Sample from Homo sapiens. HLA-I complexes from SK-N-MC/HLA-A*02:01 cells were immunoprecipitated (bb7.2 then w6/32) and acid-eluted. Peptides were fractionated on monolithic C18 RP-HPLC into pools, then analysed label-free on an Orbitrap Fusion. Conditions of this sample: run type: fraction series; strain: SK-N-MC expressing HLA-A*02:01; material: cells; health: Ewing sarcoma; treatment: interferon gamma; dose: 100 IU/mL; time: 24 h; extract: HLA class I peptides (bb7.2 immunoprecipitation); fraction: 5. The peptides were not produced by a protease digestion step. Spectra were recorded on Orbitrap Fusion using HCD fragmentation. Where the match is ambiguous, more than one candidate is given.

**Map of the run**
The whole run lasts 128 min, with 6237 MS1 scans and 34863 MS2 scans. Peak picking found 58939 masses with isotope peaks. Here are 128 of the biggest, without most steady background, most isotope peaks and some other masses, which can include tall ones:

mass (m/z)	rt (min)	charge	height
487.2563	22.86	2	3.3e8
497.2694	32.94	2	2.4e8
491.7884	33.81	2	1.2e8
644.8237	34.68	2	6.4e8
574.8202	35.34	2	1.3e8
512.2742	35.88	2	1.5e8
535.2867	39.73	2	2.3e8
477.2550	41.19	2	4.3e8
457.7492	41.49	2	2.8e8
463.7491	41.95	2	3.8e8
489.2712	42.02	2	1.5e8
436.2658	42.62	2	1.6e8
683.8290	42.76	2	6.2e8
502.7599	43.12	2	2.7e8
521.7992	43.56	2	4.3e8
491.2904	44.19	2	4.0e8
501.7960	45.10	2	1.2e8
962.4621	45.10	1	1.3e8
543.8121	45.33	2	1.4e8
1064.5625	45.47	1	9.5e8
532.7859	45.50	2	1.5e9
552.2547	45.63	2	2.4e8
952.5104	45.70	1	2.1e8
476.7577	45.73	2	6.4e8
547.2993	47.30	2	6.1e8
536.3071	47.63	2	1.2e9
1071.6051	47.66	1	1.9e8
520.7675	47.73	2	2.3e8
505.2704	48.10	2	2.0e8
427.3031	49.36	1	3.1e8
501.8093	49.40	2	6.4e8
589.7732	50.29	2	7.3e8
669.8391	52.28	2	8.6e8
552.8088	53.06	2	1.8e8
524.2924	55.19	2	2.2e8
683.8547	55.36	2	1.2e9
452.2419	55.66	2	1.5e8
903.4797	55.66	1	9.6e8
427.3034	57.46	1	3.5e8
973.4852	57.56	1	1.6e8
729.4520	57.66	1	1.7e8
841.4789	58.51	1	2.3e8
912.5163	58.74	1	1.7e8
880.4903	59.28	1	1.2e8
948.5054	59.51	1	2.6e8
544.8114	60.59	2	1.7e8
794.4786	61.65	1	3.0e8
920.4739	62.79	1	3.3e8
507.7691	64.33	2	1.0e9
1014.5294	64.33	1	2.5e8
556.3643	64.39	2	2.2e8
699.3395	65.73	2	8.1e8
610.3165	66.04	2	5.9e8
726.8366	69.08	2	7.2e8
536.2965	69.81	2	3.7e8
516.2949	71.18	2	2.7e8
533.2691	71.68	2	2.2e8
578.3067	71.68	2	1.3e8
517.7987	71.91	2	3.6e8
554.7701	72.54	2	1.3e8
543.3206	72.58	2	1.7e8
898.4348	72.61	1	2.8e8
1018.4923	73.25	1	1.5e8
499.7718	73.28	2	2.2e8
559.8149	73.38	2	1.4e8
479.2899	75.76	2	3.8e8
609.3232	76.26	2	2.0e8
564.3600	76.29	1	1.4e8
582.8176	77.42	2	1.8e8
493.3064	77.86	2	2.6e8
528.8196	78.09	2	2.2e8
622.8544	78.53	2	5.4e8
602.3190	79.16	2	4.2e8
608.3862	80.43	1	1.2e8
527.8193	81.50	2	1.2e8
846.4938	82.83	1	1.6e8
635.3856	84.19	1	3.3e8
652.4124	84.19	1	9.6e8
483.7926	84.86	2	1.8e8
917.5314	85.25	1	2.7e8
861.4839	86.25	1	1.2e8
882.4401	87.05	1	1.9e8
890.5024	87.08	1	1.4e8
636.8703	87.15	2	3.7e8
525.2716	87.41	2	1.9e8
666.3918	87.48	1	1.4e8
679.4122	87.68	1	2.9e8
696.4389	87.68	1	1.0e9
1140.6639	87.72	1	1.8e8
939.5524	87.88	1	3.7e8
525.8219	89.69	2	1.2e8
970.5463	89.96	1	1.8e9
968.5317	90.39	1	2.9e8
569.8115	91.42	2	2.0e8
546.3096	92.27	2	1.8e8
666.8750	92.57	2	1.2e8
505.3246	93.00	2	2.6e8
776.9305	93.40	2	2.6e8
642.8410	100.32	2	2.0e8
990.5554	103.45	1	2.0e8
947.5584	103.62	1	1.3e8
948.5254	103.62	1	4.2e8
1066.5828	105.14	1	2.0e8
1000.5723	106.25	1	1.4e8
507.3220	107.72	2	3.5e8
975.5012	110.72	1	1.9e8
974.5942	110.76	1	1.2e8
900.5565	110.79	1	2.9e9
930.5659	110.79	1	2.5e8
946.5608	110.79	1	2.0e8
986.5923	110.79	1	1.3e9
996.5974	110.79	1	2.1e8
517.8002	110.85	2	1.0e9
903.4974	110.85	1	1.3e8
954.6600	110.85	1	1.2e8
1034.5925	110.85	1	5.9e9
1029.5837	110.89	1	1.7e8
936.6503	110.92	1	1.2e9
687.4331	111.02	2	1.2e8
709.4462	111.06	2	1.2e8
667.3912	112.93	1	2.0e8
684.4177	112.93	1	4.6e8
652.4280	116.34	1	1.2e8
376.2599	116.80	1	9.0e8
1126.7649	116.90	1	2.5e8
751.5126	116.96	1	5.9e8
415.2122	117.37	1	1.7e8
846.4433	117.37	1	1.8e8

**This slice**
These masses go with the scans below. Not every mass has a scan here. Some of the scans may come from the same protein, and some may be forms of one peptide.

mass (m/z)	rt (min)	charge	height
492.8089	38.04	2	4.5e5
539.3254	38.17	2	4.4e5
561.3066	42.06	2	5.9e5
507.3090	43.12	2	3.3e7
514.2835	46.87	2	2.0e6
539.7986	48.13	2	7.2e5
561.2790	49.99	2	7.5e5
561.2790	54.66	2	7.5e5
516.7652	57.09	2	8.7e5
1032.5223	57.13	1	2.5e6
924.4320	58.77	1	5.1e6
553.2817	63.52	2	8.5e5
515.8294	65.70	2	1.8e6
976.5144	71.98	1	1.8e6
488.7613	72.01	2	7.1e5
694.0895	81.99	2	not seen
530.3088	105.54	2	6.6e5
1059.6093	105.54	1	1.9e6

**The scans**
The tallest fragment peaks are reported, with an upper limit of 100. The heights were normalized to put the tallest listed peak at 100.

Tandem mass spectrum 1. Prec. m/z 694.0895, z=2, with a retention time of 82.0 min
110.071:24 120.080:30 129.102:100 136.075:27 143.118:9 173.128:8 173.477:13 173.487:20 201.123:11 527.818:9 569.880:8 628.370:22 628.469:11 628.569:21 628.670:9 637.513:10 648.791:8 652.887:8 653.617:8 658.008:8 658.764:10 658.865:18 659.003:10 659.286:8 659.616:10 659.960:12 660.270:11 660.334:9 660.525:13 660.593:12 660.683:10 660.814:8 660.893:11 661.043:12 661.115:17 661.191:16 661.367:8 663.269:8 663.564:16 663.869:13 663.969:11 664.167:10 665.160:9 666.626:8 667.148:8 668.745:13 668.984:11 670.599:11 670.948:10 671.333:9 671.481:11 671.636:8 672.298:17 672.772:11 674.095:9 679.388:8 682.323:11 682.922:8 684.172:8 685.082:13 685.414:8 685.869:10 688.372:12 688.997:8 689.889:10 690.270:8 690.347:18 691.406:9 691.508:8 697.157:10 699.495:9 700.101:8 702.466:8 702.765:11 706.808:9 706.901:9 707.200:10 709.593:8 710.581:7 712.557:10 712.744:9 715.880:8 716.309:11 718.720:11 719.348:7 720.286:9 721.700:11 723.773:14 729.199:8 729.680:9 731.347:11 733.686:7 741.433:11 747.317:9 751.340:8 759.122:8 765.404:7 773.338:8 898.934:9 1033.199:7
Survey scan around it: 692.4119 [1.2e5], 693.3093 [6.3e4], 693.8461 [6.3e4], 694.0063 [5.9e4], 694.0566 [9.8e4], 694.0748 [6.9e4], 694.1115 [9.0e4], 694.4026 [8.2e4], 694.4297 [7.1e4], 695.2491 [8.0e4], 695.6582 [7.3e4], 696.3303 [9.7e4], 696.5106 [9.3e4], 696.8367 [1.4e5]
Fragment assignments: none
Likeliest peptide: none found

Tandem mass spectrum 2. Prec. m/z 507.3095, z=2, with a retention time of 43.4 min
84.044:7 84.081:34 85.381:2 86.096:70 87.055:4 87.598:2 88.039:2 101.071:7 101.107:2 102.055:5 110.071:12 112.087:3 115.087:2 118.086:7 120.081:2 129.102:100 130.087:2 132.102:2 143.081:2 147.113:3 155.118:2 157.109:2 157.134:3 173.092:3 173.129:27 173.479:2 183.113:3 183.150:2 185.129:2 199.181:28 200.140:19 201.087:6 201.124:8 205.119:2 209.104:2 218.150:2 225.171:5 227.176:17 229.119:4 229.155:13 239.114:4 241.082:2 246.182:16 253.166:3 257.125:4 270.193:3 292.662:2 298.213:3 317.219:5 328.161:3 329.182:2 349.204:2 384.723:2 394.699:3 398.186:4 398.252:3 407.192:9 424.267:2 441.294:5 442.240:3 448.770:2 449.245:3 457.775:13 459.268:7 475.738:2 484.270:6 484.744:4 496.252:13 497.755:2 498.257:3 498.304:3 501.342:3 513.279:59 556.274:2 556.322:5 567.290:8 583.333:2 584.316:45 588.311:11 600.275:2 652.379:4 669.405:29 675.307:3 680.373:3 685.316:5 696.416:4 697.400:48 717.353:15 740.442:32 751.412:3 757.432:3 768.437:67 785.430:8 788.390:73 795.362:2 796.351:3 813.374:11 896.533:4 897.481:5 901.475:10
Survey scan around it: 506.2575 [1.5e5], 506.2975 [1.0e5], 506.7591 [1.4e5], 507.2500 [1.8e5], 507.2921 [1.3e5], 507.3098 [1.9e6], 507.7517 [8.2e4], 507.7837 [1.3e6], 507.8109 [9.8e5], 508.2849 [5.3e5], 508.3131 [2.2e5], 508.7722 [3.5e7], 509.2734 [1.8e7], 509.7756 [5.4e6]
Fragment assignments: 84.044 [imm Q-NH3], 84.081 [imm K-NH3], 86.096 [imm L/I], 88.039 [imm D], 101.071 [imm Q], 101.107 [imm K], 112.087 [imm R-NH3], 118.086 [y1], 229.155 [y2-NH3], 246.182 [y2], 253.166 [b2-NH3], 270.193 [b2], 292.662 [b5^2+], 317.219 [y3], 349.204 [b6^2+], 384.723 [b7^2+], 398.252 [b3], 448.770 [b8^2+], 496.252 [b4-NH3], 498.304 [precursor-H2O^2+], 501.342 [y5], 513.279 [b4], 556.322 [a5], 567.290 [b5-NH3], 584.316 [b5], 669.405 [a6], 680.373 [b6-NH3], 697.400 [b6], 740.442 [a7], 751.412 [b7-NH3], 768.437 [b7], 896.533 [b8]
Likeliest peptide: RLQDAIAKV
Confidence: 0.99
From: Cytospin-A (SPECC1L, Q69YQ0)

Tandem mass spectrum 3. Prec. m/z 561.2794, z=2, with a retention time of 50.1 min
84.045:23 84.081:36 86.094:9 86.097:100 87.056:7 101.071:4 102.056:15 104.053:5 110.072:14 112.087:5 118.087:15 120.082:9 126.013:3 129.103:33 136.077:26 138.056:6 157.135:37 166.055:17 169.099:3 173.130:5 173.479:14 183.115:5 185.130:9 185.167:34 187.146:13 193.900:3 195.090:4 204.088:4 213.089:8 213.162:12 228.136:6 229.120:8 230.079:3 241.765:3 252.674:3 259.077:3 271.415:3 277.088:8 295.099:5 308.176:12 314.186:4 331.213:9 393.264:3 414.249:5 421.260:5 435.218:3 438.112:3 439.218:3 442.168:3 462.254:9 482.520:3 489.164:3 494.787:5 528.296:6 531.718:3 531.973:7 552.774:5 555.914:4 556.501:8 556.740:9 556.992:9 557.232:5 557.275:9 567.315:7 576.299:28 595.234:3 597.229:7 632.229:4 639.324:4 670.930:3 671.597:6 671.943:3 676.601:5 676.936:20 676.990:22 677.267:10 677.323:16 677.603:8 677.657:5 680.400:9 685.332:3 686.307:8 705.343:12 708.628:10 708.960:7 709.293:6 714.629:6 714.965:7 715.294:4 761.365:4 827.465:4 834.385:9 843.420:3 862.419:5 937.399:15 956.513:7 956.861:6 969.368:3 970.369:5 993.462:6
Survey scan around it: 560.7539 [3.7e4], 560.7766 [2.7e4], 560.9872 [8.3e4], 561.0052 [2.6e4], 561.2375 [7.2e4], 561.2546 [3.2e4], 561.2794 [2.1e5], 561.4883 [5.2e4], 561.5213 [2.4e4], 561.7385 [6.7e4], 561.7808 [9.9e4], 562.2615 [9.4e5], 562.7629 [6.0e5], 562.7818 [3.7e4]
Fragment assignments: 84.045 [imm E-H2O], 84.081 [imm K-NH3], 86.097 [imm L/I], 102.056 [imm E], 104.053 [imm M], 110.072 [imm H], 120.082 [imm F], 166.055 [y1], 277.088 [y2-H2O], 295.099 [y2], 308.176 [int IGH], 421.260 [int IGHI], 439.218 [int MIGH], 442.168 [y3], 552.774 [precursor-NH3^2+], 567.315 [b5], 680.400 [b6], 827.465 [b7], 862.419 [y7], 956.513 [b8], 993.462 [y8]
Likeliest peptide: KMIGHIFEM(ox)
Confidence: 0.99
From: NGFI-A-binding protein 1 (NAB1, Q13506)

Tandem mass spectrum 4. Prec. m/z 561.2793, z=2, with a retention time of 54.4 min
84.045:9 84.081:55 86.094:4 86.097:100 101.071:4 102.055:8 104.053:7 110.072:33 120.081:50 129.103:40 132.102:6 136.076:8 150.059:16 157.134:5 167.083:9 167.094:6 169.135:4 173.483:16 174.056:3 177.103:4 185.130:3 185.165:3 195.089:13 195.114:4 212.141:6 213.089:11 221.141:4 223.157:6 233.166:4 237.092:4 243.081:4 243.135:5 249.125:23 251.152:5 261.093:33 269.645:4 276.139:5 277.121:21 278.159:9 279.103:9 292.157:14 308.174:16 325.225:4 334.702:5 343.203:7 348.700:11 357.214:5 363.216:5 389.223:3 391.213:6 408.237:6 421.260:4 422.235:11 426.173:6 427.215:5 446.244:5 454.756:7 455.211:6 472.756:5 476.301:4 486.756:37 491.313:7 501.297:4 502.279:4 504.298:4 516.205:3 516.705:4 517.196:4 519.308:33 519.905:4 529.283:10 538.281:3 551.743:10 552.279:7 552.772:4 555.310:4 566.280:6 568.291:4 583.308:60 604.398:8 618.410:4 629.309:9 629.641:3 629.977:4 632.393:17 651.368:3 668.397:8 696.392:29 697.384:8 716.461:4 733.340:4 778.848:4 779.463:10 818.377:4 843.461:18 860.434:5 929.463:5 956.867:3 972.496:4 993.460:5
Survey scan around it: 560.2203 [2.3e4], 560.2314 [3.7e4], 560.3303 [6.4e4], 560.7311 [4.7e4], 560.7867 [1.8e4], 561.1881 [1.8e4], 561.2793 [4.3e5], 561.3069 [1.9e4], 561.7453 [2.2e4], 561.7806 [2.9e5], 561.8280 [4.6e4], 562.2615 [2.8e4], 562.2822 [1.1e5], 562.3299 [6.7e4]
Fragment assignments: 84.045 [imm E-H2O], 84.081 [imm K-NH3], 86.097 [imm L/I], 102.055 [imm E], 104.053 [imm M], 110.072 [imm H], 120.081 [imm F], 150.059 [y1], 167.094 [int GH-CO], 195.089 [int GH], 212.141 [b2-CH4SO], 223.157 [int HI-CO], 249.125 [int FE-CO], 251.152 [int HI], 261.093 [y2-H2O], 276.139 [b2], 277.121 [int FE], 279.103 [y2], 292.157 [b5^2+], 308.174 [int IGH], 325.225 [b3-CH4SO], 348.700 [b6^2+], 389.223 [b3], 421.260 [int IGHI], 422.235 [b7^2+], 426.173 [y3], 446.244 [b4], 455.211 [int M(ox)IGH], 486.756 [b8^2+], 519.308 [b5-CH4SO], 529.283 [precursor-CH4SO^2+], 552.279 [precursor-H2O^2+], 552.772 [precursor-NH3^2+], 555.310 [a5], 566.280 [b5-NH3], 583.308 [b5], 632.393 [b6-CH4SO], 668.397 [a6], 696.392 [b6], 733.340 [y6], 779.463 [b7-CH4SO], 843.461 [b7], 929.463 [y8-CH4SO], 972.496 [b8], 993.460 [y8]
Likeliest peptide: KM(ox)IGHIFEM
Confidence: 0.99
From: NGFI-A-binding protein 1 (NAB1, Q13506)

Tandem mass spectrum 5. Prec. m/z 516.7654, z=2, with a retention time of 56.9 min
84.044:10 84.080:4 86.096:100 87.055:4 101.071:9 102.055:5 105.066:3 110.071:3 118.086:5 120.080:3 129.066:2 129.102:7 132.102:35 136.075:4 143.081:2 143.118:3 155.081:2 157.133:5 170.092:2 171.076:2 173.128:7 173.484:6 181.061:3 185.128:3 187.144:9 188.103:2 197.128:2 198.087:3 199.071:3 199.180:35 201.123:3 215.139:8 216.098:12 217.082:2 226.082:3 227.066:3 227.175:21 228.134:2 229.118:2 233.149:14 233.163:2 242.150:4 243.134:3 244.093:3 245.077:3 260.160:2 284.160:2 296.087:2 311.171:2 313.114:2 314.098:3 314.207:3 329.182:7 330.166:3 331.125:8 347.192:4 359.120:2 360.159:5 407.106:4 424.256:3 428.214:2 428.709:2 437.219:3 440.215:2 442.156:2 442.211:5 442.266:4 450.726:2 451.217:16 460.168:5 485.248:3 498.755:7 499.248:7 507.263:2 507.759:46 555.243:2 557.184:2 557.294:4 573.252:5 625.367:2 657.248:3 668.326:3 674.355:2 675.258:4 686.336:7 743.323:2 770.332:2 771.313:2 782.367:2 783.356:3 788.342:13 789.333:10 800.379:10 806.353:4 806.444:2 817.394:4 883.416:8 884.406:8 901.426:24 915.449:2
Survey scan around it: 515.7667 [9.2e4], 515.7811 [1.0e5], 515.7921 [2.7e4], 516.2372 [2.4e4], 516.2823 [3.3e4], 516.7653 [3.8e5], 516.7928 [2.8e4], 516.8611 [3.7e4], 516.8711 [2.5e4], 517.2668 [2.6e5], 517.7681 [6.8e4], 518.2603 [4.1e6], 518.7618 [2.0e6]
Fragment assignments: 84.044 [imm E-H2O], 86.096 [imm L/I], 87.055 [imm N], 101.071 [imm Q], 102.055 [imm E], 132.102 [y1], 173.128 [int LS-CO], 188.103 [int SQ-CO], 198.087 [int SQ-H2O], 199.180 [a2], 201.123 [int LS], 215.139 [y2-H2O], 216.098 [int SQ], 217.082 [int DE-CO], 227.066 [int DE-H2O], 227.175 [b2], 233.149 [y2], 244.093 [int QD], 245.077 [int DE], 313.114 [int SQD-H2O], 314.207 [b3], 329.182 [y3-H2O], 330.166 [y3-NH3], 331.125 [int SQD], 347.192 [y3], 359.120 [int DEN], 424.256 [b4-H2O], 442.266 [b4], 460.168 [int SQDE], 507.759 [precursor-H2O^2+], 557.294 [b5], 573.252 [y5-H2O], 668.326 [b6-H2O], 686.336 [b6], 782.367 [b7-H2O], 783.356 [b7-NH3], 788.342 [y7-H2O], 789.333 [y7-NH3], 800.379 [b7], 806.353 [y7], 883.416 [b8-H2O], 884.406 [b8-NH3], 901.426 [b8]
Likeliest peptide: LLSQDENTL
Confidence: 0.99
From: Cytospin-A (SPECC1L, Q69YQ0)

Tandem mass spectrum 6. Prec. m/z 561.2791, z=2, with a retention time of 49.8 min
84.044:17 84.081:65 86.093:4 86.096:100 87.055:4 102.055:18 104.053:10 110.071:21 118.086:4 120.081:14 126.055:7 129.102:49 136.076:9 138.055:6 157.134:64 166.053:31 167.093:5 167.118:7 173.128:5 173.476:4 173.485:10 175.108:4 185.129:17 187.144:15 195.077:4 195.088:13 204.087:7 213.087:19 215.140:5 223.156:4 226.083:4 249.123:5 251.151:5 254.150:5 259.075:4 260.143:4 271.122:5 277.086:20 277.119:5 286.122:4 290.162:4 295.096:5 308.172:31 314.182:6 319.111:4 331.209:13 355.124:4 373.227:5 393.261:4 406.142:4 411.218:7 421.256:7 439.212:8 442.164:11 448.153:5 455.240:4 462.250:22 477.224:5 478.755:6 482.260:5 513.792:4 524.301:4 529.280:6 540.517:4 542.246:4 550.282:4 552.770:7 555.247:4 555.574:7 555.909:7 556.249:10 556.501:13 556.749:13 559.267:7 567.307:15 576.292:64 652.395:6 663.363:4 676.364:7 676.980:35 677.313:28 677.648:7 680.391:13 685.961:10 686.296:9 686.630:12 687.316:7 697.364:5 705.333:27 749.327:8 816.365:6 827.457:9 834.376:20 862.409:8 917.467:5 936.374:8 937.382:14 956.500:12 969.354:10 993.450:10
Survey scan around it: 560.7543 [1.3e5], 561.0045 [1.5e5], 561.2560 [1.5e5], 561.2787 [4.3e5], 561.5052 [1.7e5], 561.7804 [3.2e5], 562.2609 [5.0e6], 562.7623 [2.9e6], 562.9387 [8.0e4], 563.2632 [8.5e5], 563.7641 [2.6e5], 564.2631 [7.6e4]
The same precursor as scan 3 and at about the same time. The peaks in common include scan 3's b6, b7, b8, y1, y2, y3, y7 and y8.
Fragment assignments: 84.044 [imm E-H2O], 84.081 [imm K-NH3], 86.096 [imm L/I], 102.055 [imm E], 104.053 [imm M], 110.071 [imm H], 120.081 [imm F], 166.053 [y1], 260.143 [b2], 277.086 [y2-H2O], 295.096 [y2], 308.172 [int IGH], 373.227 [b3], 421.256 [int IGHI], 439.212 [int MIGH], 442.164 [y3], 455.240 [int GHIF], 478.755 [b8^2+], 529.280 [precursor-CH4SO^2+], 550.282 [b5-NH3], 552.770 [precursor-NH3^2+], 555.247 [y4], 567.307 [b5], 652.395 [a6], 663.363 [b6-NH3], 680.391 [b6], 749.327 [y6], 827.457 [b7], 862.409 [y7], 956.500 [b8], 993.450 [y8]
Likeliest peptide: KMIGHIFEM(ox)
Confidence: 0.99
From: NGFI-A-binding protein 1 (NAB1, Q13506)

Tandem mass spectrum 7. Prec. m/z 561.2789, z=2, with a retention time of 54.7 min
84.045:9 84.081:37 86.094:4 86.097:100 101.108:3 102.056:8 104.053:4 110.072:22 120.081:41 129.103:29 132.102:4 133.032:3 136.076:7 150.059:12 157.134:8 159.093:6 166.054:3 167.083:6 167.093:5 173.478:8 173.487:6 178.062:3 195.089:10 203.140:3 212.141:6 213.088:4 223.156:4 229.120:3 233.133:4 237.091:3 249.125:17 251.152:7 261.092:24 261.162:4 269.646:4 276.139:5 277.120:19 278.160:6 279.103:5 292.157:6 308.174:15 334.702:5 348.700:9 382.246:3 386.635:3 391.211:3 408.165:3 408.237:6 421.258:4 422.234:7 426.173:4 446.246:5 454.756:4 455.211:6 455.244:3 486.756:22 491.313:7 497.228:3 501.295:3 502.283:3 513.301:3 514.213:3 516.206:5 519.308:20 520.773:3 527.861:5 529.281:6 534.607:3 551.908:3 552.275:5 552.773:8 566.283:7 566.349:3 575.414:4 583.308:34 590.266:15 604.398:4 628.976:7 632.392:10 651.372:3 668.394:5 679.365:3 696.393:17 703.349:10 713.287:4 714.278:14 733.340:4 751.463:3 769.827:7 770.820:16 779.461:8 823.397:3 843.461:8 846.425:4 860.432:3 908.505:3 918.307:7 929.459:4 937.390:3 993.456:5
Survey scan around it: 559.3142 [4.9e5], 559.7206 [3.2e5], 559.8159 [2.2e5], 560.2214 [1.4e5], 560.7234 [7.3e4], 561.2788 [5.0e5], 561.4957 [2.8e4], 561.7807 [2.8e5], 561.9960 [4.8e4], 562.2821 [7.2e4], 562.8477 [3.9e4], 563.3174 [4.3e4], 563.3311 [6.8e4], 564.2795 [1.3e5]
The same precursor as scan 4 and at about the same time. The peaks in common include that scan's b7, b7^2+, b8^2+, y1, y2, y3, y6 and y8.
Fragment assignments: 84.045 [imm E-H2O], 84.081 [imm K-NH3], 86.097 [imm L/I], 101.108 [a1], 102.056 [imm E], 104.053 [imm M], 110.072 [imm H], 120.081 [imm F], 150.059 [y1], 167.093 [int GH-CO], 195.089 [int GH], 212.141 [b2-CH4SO], 223.156 [int HI-CO], 249.125 [int FE-CO], 251.152 [int HI], 261.092 [y2-H2O], 261.162 [int IF], 276.139 [b2], 277.120 [int FE], 279.103 [y2], 292.157 [b5^2+], 308.174 [int IGH], 348.700 [b6^2+], 382.246 [b4-CH4SO], 408.165 [y3-H2O], 421.258 [int IGHI], 422.234 [b7^2+], 426.173 [y3], 446.246 [b4], 455.211 [int M(ox)IGH], 455.244 [int GHIF], 486.756 [b8^2+], 519.308 [b5-CH4SO], 529.281 [precursor-CH4SO^2+], 552.275 [precursor-H2O^2+], 552.773 [precursor-NH3^2+], 566.283 [b5-NH3], 583.308 [b5], 632.392 [b6-CH4SO], 668.394 [a6], 679.365 [b6-NH3], 696.393 [b6], 733.340 [y6], 779.461 [b7-CH4SO], 843.461 [b7], 846.425 [y7], 908.505 [b8-CH4SO], 929.459 [y8-CH4SO], 993.456 [y8]
Likeliest peptide: KM(ox)IGHIFEM
Confidence: 0.99
From: NGFI-A-binding protein 1 (NAB1, Q13506)

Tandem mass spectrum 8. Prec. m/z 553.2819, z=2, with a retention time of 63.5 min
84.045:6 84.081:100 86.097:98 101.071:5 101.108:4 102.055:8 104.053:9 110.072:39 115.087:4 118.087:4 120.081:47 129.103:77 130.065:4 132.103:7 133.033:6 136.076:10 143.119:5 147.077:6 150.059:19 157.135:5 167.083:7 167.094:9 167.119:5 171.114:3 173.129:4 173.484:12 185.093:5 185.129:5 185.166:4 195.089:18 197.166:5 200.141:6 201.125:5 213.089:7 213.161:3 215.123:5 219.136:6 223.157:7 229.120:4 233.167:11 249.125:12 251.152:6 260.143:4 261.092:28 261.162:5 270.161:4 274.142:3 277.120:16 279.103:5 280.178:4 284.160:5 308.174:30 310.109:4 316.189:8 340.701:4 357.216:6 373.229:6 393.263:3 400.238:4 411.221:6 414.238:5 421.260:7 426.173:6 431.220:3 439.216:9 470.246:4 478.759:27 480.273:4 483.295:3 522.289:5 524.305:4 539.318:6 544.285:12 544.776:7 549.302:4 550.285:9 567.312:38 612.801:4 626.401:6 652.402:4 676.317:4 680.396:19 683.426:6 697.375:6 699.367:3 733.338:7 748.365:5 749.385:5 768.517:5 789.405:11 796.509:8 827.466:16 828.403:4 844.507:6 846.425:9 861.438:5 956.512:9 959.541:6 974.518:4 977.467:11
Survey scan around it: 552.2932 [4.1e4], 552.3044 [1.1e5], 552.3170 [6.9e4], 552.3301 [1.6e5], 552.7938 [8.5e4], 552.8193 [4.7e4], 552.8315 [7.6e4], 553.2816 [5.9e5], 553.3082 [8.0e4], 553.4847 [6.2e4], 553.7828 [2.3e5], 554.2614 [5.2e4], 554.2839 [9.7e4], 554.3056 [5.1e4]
Against scan 7, the neutral mass is about 15.99 Da lighter. Recurring here: that scan's y1, y2, y3, y6 and y7. Moved by the same mass, divided by the ion's charge: that scan's b2 to 260.143, b5 to 567.312, b5^2+ to 284.160, b6 to 680.396, b6^2+ to 340.701.
Fragment assignments: 84.045 [imm E-H2O], 84.081 [imm K-NH3], 86.097 [imm L/I], 101.108 [a1], 102.055 [imm E], 104.053 [imm M], 110.072 [imm H], 120.081 [imm F], 143.119 [int IG-CO], 150.059 [y1], 167.094 [int GH-CO], 171.114 [int IG], 195.089 [int GH], 223.157 [int HI-CO], 233.167 [int IF-CO], 249.125 [int FE-CO], 251.152 [int HI], 260.143 [b2], 261.092 [y2-H2O], 261.162 [int IF], 277.120 [int FE], 279.103 [y2], 284.160 [b5^2+], 308.174 [int IGH], 340.701 [b6^2+], 373.229 [b3], 414.238 [b7^2+], 421.260 [int IGHI], 426.173 [y3], 439.216 [int MIGH], 470.246 [b8-NH3^2+], 478.759 [b8^2+], 539.318 [a5], 544.776 [precursor-NH3^2+], 549.302 [b5-H2O], 550.285 [b5-NH3], 567.312 [b5], 652.402 [a6], 676.317 [y5], 680.396 [b6], 733.338 [y6], 827.466 [b7], 846.425 [y7], 956.512 [b8], 977.467 [y8]
Likeliest peptide: KMIGHIFEM
Confidence: 0.99
From: NGFI-A-binding protein 1 (NAB1, Q13506)

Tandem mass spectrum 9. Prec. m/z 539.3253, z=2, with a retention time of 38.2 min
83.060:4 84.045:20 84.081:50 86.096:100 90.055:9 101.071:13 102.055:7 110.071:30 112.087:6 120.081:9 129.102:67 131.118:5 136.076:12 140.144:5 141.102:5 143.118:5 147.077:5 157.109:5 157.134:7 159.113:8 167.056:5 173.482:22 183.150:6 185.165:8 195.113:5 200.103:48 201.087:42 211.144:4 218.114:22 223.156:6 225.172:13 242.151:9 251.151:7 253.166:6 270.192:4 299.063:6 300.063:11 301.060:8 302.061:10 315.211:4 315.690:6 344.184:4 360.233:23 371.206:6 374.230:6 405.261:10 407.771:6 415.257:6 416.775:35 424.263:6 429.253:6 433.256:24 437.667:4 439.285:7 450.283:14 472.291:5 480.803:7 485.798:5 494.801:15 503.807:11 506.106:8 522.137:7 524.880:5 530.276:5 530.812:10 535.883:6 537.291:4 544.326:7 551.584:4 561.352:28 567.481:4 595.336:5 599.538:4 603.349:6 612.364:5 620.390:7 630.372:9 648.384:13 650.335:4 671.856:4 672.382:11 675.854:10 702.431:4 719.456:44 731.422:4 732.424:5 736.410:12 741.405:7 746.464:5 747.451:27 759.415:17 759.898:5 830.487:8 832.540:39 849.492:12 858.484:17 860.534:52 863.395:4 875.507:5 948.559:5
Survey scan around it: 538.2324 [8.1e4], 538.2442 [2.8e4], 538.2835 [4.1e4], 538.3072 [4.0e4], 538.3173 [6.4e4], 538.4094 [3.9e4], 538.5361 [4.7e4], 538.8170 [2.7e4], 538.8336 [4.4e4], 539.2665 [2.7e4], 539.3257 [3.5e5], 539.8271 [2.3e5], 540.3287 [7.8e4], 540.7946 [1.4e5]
Fragment assignments: 84.045 [imm Q-NH3], 84.081 [imm K-NH3], 86.096 [imm L/I], 90.055 [y1], 101.071 [imm Q], 112.087 [imm R-NH3], 136.076 [imm Y], 200.103 [y2-H2O], 201.087 [y2-NH3], 218.114 [y2], 253.166 [b2-NH3], 270.192 [b2], 315.690 [b5-H2O^2+], 374.230 [b6^2+], 405.261 [a3], 433.256 [b3], 485.798 [b8-H2O^2+], 494.801 [b8^2+], 530.812 [precursor-NH3^2+], 544.326 [b4-NH3], 561.352 [b4], 620.390 [a5], 630.372 [b5-H2O], 648.384 [b5], 719.456 [a6], 747.451 [b6], 832.540 [a7], 860.534 [b7]
Likeliest peptide: RIYKSVIQA
Confidence: 0.60
Alternative assignments: RIYKSVLQA (0.35)
From: Reticulon-3 (RTN3, O95197) (or a close relative)

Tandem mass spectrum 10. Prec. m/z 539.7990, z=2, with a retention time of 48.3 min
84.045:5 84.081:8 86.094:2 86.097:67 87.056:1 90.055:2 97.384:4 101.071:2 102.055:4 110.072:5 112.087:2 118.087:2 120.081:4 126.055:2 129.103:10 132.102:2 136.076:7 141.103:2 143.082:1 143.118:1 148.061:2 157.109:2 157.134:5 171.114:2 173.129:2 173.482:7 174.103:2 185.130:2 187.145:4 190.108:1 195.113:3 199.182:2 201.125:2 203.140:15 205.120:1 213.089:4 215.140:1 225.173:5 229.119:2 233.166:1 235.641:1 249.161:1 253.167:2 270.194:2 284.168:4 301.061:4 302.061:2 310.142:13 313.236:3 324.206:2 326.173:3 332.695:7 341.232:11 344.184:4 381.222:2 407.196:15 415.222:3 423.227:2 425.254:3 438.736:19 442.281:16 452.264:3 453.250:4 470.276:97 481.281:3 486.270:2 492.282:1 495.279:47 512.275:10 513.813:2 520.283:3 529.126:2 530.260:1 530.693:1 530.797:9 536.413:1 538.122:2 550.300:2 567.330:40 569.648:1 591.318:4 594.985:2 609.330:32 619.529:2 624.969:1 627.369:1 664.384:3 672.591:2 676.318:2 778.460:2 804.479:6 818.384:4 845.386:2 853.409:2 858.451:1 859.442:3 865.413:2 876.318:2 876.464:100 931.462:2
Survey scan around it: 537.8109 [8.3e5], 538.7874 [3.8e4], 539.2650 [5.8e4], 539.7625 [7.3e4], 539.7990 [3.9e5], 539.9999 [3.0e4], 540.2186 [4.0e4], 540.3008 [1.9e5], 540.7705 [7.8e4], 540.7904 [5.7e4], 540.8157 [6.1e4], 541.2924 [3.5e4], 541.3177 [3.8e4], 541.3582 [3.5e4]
Fragment assignments: 84.045 [imm E-H2O], 86.097 [imm L/I], 90.055 [y1], 102.055 [imm E], 112.087 [imm R-NH3], 185.130 [y2-H2O], 195.113 [int PP], 201.125 [int DL-CO], 203.140 [y2], 213.089 [int PD], 229.119 [int DL], 253.167 [b2-NH3], 270.194 [b2], 284.168 [b5^2+], 310.142 [int PPD], 313.236 [a3], 324.206 [b3-NH3], 326.173 [int PDL], 332.695 [b6^2+], 341.232 [b3], 381.222 [b7^2+], 407.196 [int PPPD], 415.222 [y4], 423.227 [int PPDL], 438.736 [b8^2+], 442.281 [a4], 452.264 [b4-H2O], 453.250 [b4-NH3], 470.276 [b4], 486.270 [b9-H2O^2+], 495.279 [b9^2+], 512.275 [y5], 520.283 [int PPPDL], 530.797 [precursor-H2O^2+], 550.300 [b5-NH3], 567.330 [b5], 591.318 [y6-H2O], 609.330 [y6], 664.384 [b6], 858.451 [b8-H2O], 859.442 [b8-NH3], 876.464 [b8]
Likeliest peptide: RLAEPPPDLA
Confidence: 0.99
From: Protocadherin-16 (DCHS1, Q96JQ0)

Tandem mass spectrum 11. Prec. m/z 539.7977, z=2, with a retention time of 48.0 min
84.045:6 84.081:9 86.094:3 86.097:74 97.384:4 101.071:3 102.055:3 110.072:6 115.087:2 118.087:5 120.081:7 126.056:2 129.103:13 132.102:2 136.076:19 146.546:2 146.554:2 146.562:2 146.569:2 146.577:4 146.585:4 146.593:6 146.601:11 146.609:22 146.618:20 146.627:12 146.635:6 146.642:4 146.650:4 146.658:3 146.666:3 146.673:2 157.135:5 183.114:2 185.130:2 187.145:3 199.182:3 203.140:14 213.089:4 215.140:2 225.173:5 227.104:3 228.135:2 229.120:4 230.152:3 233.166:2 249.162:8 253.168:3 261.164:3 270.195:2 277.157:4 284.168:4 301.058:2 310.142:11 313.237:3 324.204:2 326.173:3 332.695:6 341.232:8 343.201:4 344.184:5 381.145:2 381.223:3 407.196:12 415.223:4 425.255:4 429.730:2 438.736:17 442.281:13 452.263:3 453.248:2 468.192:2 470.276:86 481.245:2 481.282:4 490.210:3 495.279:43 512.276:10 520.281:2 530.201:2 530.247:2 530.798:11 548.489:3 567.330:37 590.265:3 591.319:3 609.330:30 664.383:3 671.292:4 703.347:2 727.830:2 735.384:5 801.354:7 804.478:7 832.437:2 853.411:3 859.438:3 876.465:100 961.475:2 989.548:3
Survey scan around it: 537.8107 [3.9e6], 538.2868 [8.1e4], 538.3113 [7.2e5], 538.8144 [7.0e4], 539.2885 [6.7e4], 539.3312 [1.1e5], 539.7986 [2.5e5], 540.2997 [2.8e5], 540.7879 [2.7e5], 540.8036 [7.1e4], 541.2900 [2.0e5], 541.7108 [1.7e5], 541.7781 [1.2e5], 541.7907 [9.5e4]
Same precursor as scan 10 and at about the same time. Recurring here: that scan's b7^2+, b8, b8^2+, b9^2+, y2, y4, y5 and y6.
Fragment assignments: 84.045 [imm E-H2O], 86.097 [imm L/I], 102.055 [imm E], 185.130 [y2-H2O], 203.140 [y2], 213.089 [int PD], 227.104 [int EP], 229.120 [int DL], 253.168 [b2-NH3], 270.195 [b2], 284.168 [b5^2+], 310.142 [int PPD], 313.237 [a3], 324.204 [b3-NH3], 326.173 [int PDL], 332.695 [b6^2+], 341.232 [b3], 381.223 [b7^2+], 407.196 [int PPPD], 415.223 [y4], 429.730 [b8-H2O^2+], 438.736 [b8^2+], 442.281 [a4], 452.263 [b4-H2O], 453.248 [b4-NH3], 470.276 [b4], 495.279 [b9^2+], 512.276 [y5], 520.281 [int PPPDL], 530.798 [precursor-H2O^2+], 567.330 [b5], 591.319 [y6-H2O], 609.330 [y6], 664.383 [b6], 859.438 [b8-NH3], 876.465 [b8], 989.548 [b9]
Likeliest peptide: RLAEPPPDLA
Confidence: 0.99
From: Protocadherin-16 (DCHS1, Q96JQ0)

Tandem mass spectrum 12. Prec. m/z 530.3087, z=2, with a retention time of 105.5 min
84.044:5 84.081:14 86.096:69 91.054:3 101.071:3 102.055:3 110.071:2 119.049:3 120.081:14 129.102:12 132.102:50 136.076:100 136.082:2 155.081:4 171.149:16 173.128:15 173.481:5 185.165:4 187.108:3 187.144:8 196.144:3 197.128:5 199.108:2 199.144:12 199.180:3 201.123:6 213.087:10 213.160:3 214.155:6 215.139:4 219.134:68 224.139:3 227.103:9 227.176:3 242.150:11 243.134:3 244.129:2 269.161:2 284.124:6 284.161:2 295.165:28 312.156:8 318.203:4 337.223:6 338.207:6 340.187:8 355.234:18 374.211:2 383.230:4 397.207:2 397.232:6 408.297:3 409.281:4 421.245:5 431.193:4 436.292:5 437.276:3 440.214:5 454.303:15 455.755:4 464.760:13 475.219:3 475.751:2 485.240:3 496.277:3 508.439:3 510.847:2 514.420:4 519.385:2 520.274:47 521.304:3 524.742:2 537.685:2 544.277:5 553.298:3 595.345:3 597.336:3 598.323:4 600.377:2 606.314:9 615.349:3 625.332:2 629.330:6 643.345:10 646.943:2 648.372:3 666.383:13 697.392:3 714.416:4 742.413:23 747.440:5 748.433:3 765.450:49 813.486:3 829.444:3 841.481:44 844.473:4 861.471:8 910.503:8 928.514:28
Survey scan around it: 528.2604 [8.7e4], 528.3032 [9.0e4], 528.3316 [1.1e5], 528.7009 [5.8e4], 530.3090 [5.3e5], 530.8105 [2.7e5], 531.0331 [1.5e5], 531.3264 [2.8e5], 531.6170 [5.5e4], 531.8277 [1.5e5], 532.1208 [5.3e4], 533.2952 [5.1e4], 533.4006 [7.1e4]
Fragment assignments: 84.044 [imm E-H2O], 86.096 [imm L/I], 102.055 [imm E], 120.081 [imm F], 132.102 [y1], 171.149 [a2], 199.144 [b2], 201.123 [y2-H2O], 219.134 [y2], 284.124 [int GPE], 318.203 [y3], 340.187 [int PEL], 397.207 [int GPEL], 431.193 [int FGPE], 521.304 [precursor-H2O^2+], 629.330 [b6], 714.416 [a7], 742.413 [b7], 813.486 [a8], 841.481 [b8], 861.471 [y8], 910.503 [b9-H2O], 928.514 [b9]
Likeliest peptide: VVFGPELVSL
Confidence: 0.98
From: Major vault protein (MVP, Q14764)
Likely co-fragmented peptide: QLLVPDVYL (2+), giving 242.150 [b2], 295.165 [y2], 355.234 [b3], 454.303 [b4], 606.314 [y5], 666.383 [b6], 765.450 [b7]

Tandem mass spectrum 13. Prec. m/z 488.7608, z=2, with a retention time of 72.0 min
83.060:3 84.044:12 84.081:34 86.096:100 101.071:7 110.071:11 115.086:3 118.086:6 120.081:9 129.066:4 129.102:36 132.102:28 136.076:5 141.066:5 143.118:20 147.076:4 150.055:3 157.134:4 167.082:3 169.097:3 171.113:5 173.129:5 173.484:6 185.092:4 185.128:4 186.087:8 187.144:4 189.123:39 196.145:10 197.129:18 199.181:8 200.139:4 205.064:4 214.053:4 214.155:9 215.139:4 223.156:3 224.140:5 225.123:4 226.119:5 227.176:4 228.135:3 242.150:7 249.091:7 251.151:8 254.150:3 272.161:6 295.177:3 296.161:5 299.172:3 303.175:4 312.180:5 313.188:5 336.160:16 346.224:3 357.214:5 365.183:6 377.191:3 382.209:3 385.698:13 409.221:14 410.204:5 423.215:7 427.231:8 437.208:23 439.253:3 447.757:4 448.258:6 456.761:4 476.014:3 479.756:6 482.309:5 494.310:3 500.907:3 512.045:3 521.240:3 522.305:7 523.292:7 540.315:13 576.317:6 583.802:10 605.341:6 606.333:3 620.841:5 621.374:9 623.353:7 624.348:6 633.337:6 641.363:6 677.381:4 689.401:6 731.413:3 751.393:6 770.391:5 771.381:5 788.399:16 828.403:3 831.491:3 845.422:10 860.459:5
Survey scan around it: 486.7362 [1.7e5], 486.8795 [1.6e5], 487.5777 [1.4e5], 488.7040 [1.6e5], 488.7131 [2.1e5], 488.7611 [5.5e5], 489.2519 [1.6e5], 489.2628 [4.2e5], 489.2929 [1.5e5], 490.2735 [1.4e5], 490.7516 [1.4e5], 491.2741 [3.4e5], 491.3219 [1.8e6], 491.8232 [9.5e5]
Fragment assignments: 84.044 [imm Q-NH3], 86.096 [imm L/I], 101.071 [a1], 132.102 [y1], 157.134 [int LA-CO], 171.113 [y2-H2O], 185.128 [int LA], 186.087 [int AN], 187.144 [int IT-CO], 189.123 [y2], 197.129 [int IT-H2O], 200.139 [int NI-CO], 205.064 [int M(ox)G], 214.155 [a2], 215.139 [int IT], 224.140 [b2-H2O], 225.123 [b2-NH3], 228.135 [int NI], 242.150 [b2], 249.091 [int TM(ox)], 272.161 [y3-CH4SO], 295.177 [b3-H2O], 296.161 [b3-NH3], 299.172 [int LAN], 313.188 [b3], 336.160 [y3], 409.221 [b4-H2O], 410.204 [b4-NH3], 427.231 [b4], 437.208 [y4], 456.761 [precursor-CH4SO^2+], 479.756 [precursor-H2O^2+], 522.305 [b5-H2O], 523.292 [b5-NH3], 540.315 [b5], 623.353 [b6-H2O], 641.363 [b6], 770.391 [b7-H2O], 788.399 [b7], 845.422 [b8]
Likeliest peptide: QLANITM(ox)GL
Confidence: 0.99
From: WD repeat-containing protein 7 (WDR7, Q9Y4E6)

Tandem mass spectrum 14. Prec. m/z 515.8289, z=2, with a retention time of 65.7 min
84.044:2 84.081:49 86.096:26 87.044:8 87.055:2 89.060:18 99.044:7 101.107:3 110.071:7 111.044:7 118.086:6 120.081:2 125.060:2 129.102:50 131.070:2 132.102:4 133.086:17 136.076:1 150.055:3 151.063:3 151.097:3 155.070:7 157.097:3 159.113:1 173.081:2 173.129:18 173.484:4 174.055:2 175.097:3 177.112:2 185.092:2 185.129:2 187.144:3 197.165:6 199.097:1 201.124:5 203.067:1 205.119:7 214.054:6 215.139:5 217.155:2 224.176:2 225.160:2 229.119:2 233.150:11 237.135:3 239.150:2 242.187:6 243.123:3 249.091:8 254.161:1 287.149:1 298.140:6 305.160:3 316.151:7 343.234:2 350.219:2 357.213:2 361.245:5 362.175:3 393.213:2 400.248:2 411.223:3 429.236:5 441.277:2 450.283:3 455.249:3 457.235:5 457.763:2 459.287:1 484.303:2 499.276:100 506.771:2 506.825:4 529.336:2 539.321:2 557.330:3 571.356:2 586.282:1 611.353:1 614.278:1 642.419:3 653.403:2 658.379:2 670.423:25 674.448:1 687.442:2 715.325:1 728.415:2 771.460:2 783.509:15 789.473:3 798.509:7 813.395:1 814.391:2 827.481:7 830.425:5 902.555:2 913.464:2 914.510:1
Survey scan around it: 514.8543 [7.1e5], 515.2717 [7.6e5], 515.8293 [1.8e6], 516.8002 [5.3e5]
Fragment assignments: 84.081 [imm K-NH3], 86.096 [imm L/I], 101.107 [a1], 132.102 [y1], 215.139 [y2-H2O], 224.176 [b2-H2O], 225.160 [b2-NH3], 233.150 [y2], 242.187 [b2], 298.140 [int LDS-H2O], 316.151 [int LDS], 343.234 [y3-H2O], 357.213 [b3], 361.245 [y3], 429.236 [int LDSL], 441.277 [b8-H2O^2+], 450.283 [b8^2+], 506.825 [precursor-H2O^2+], 529.336 [a5], 539.321 [b5-H2O], 557.330 [b5], 674.448 [y6], 771.460 [y7-H2O], 789.473 [y7], 798.509 [b7], 902.555 [y8]
Likeliest peptide: KLDSLLKTL
Confidence: 0.99
From: Diacylglycerol kinase delta (DGKD, Q16760)

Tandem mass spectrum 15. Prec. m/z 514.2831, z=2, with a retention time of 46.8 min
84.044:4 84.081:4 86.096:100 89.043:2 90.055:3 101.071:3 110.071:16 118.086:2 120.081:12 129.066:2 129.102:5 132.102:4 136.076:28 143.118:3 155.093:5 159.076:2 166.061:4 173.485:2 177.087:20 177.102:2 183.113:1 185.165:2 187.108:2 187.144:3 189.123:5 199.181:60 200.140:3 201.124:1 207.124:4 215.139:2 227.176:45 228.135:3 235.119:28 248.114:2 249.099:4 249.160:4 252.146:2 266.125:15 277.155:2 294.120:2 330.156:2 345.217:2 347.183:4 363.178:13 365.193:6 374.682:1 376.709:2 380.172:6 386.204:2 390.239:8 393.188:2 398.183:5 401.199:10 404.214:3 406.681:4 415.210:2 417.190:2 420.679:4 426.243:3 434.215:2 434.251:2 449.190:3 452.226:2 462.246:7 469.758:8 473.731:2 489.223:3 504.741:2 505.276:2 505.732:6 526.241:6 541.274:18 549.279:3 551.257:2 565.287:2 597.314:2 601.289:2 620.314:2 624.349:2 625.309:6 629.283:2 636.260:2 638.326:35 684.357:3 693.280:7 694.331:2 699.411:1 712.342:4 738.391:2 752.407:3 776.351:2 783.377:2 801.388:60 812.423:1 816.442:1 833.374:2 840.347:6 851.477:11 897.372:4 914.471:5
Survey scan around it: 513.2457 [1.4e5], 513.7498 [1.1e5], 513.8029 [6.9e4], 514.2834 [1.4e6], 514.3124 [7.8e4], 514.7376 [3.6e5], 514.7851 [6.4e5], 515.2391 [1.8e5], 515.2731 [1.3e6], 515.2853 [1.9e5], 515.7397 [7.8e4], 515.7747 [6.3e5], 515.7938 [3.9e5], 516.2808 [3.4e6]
Fragment assignments: 84.044 [imm Q-NH3], 86.096 [imm L/I], 90.055 [y1], 101.071 [imm Q], 110.071 [imm H], 136.076 [imm Y], 159.076 [y2-H2O], 177.087 [y2], 187.108 [int VS], 199.181 [a2], 200.140 [int QV-CO], 207.124 [int PH-CO], 227.176 [b2], 228.135 [int QV], 235.119 [int PH], 249.160 [int LY-CO], 266.125 [int HQ], 277.155 [int LY], 363.178 [int PHQ], 365.193 [int HQV], 376.709 [b6^2+], 386.204 [y4-H2O], 390.239 [b3], 398.183 [int YPH], 401.199 [y7^2+], 404.214 [y4], 426.243 [b7^2+], 452.226 [int HQVS], 462.246 [int PHQV], 469.758 [b8^2+], 505.276 [precursor-H2O^2+], 526.241 [int YPHQ], 541.274 [y5], 549.279 [int PHQVS], 620.314 [y6-H2O], 624.349 [b5], 638.326 [y6], 752.407 [b6], 783.377 [y7-H2O], 801.388 [y7], 851.477 [b7], 914.471 [y8]
Likeliest peptide: LLYPHQVSA
Confidence: 0.99
From: WD repeat-containing protein 7 (WDR7, Q9Y4E6)

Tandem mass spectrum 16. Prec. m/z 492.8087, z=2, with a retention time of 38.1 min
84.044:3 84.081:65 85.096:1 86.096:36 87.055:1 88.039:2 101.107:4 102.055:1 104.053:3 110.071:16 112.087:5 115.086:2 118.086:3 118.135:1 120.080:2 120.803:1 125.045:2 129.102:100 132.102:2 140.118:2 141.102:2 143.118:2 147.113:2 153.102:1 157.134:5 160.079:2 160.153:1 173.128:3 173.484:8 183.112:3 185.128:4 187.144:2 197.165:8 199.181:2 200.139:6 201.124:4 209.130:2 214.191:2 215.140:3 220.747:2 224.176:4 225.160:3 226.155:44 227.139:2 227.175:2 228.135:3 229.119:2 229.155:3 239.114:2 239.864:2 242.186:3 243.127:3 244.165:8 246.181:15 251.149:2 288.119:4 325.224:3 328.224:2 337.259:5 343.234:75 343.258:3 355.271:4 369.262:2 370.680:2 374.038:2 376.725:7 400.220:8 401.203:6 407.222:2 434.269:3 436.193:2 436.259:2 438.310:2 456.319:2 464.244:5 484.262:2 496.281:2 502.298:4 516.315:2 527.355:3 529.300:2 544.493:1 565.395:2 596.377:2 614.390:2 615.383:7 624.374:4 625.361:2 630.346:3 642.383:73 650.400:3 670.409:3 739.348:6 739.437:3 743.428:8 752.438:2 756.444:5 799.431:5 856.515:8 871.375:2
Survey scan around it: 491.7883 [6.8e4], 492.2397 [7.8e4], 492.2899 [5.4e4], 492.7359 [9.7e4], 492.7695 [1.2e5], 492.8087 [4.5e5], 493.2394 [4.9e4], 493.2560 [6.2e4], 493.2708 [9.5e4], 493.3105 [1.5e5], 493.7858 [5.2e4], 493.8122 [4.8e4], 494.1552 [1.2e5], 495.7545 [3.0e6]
Fragment assignments: 84.081 [imm K-NH3], 86.096 [imm L/I], 88.039 [imm D], 101.107 [a1], 118.086 [y1], 214.191 [a2], 224.176 [b2-H2O], 225.160 [b2-NH3], 229.155 [y2-NH3], 242.186 [b2], 246.181 [y2], 288.119 [int TAD], 325.224 [y3-H2O], 328.224 [int LLT], 337.259 [b3-H2O], 343.234 [y3], 355.271 [b3], 401.203 [int LTAD], 434.269 [b8^2+], 438.310 [b4-H2O], 456.319 [b4], 527.355 [b5], 529.300 [y5], 614.390 [a6], 624.374 [b6-H2O], 625.361 [b6-NH3], 630.346 [y6], 642.383 [b6], 739.437 [b7], 743.428 [y7], 856.515 [y8]
Likeliest peptide: KLLTADPKV
Confidence: 0.99
From: Succinate--CoA ligase [GDP-forming] subunit beta, mitochondrial (SUCLG2, Q96I99)

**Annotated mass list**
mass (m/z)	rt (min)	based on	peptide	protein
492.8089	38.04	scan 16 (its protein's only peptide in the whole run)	KLLTADPKV	SUCLG2 (rests on one peptide)
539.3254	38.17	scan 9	RIYKSVIQA (I or L uncertain)	RTN3 (or a close relative)
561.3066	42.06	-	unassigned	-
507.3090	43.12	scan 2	RLQDAIAKV	SPECC1L
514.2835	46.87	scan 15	LLYPHQVSA	WDR7
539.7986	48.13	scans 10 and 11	RLAEPPPDLA	DCHS1
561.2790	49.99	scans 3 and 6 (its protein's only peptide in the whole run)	KMIGHIFEM(ox)	NAB1 (rests on one peptide)
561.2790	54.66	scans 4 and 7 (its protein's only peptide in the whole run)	KM(ox)IGHIFEM	NAB1 (rests on one peptide)
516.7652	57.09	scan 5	LLSQDENTL	SPECC1L
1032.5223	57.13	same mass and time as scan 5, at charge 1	LLSQDENTL	SPECC1L
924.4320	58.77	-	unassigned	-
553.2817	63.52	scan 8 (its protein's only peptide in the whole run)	KMIGHIFEM	NAB1 (rests on one peptide)
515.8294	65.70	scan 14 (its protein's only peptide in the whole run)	KLDSLLKTL	DGKD (rests on one peptide)
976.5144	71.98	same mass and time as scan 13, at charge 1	QLANITM(ox)GL	WDR7
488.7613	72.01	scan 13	QLANITM(ox)GL	WDR7
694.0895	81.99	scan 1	unassigned	-
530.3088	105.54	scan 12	VVFGPELVSL	MVP
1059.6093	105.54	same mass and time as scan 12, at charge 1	VVFGPELVSL	MVP

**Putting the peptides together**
- Scans 2 and 5: 2 peptides of Cytospin-A (SPECC1L, Q69YQ0). These scans cover residues 325-333 and 639-647 of its 1117 residues.
- Scans 13 and 15: 2 peptides of WD repeat-containing protein 7 (WDR7, Q9Y4E6). These scans cover residues 470-478 and 1235-1243 of its 1490 residues.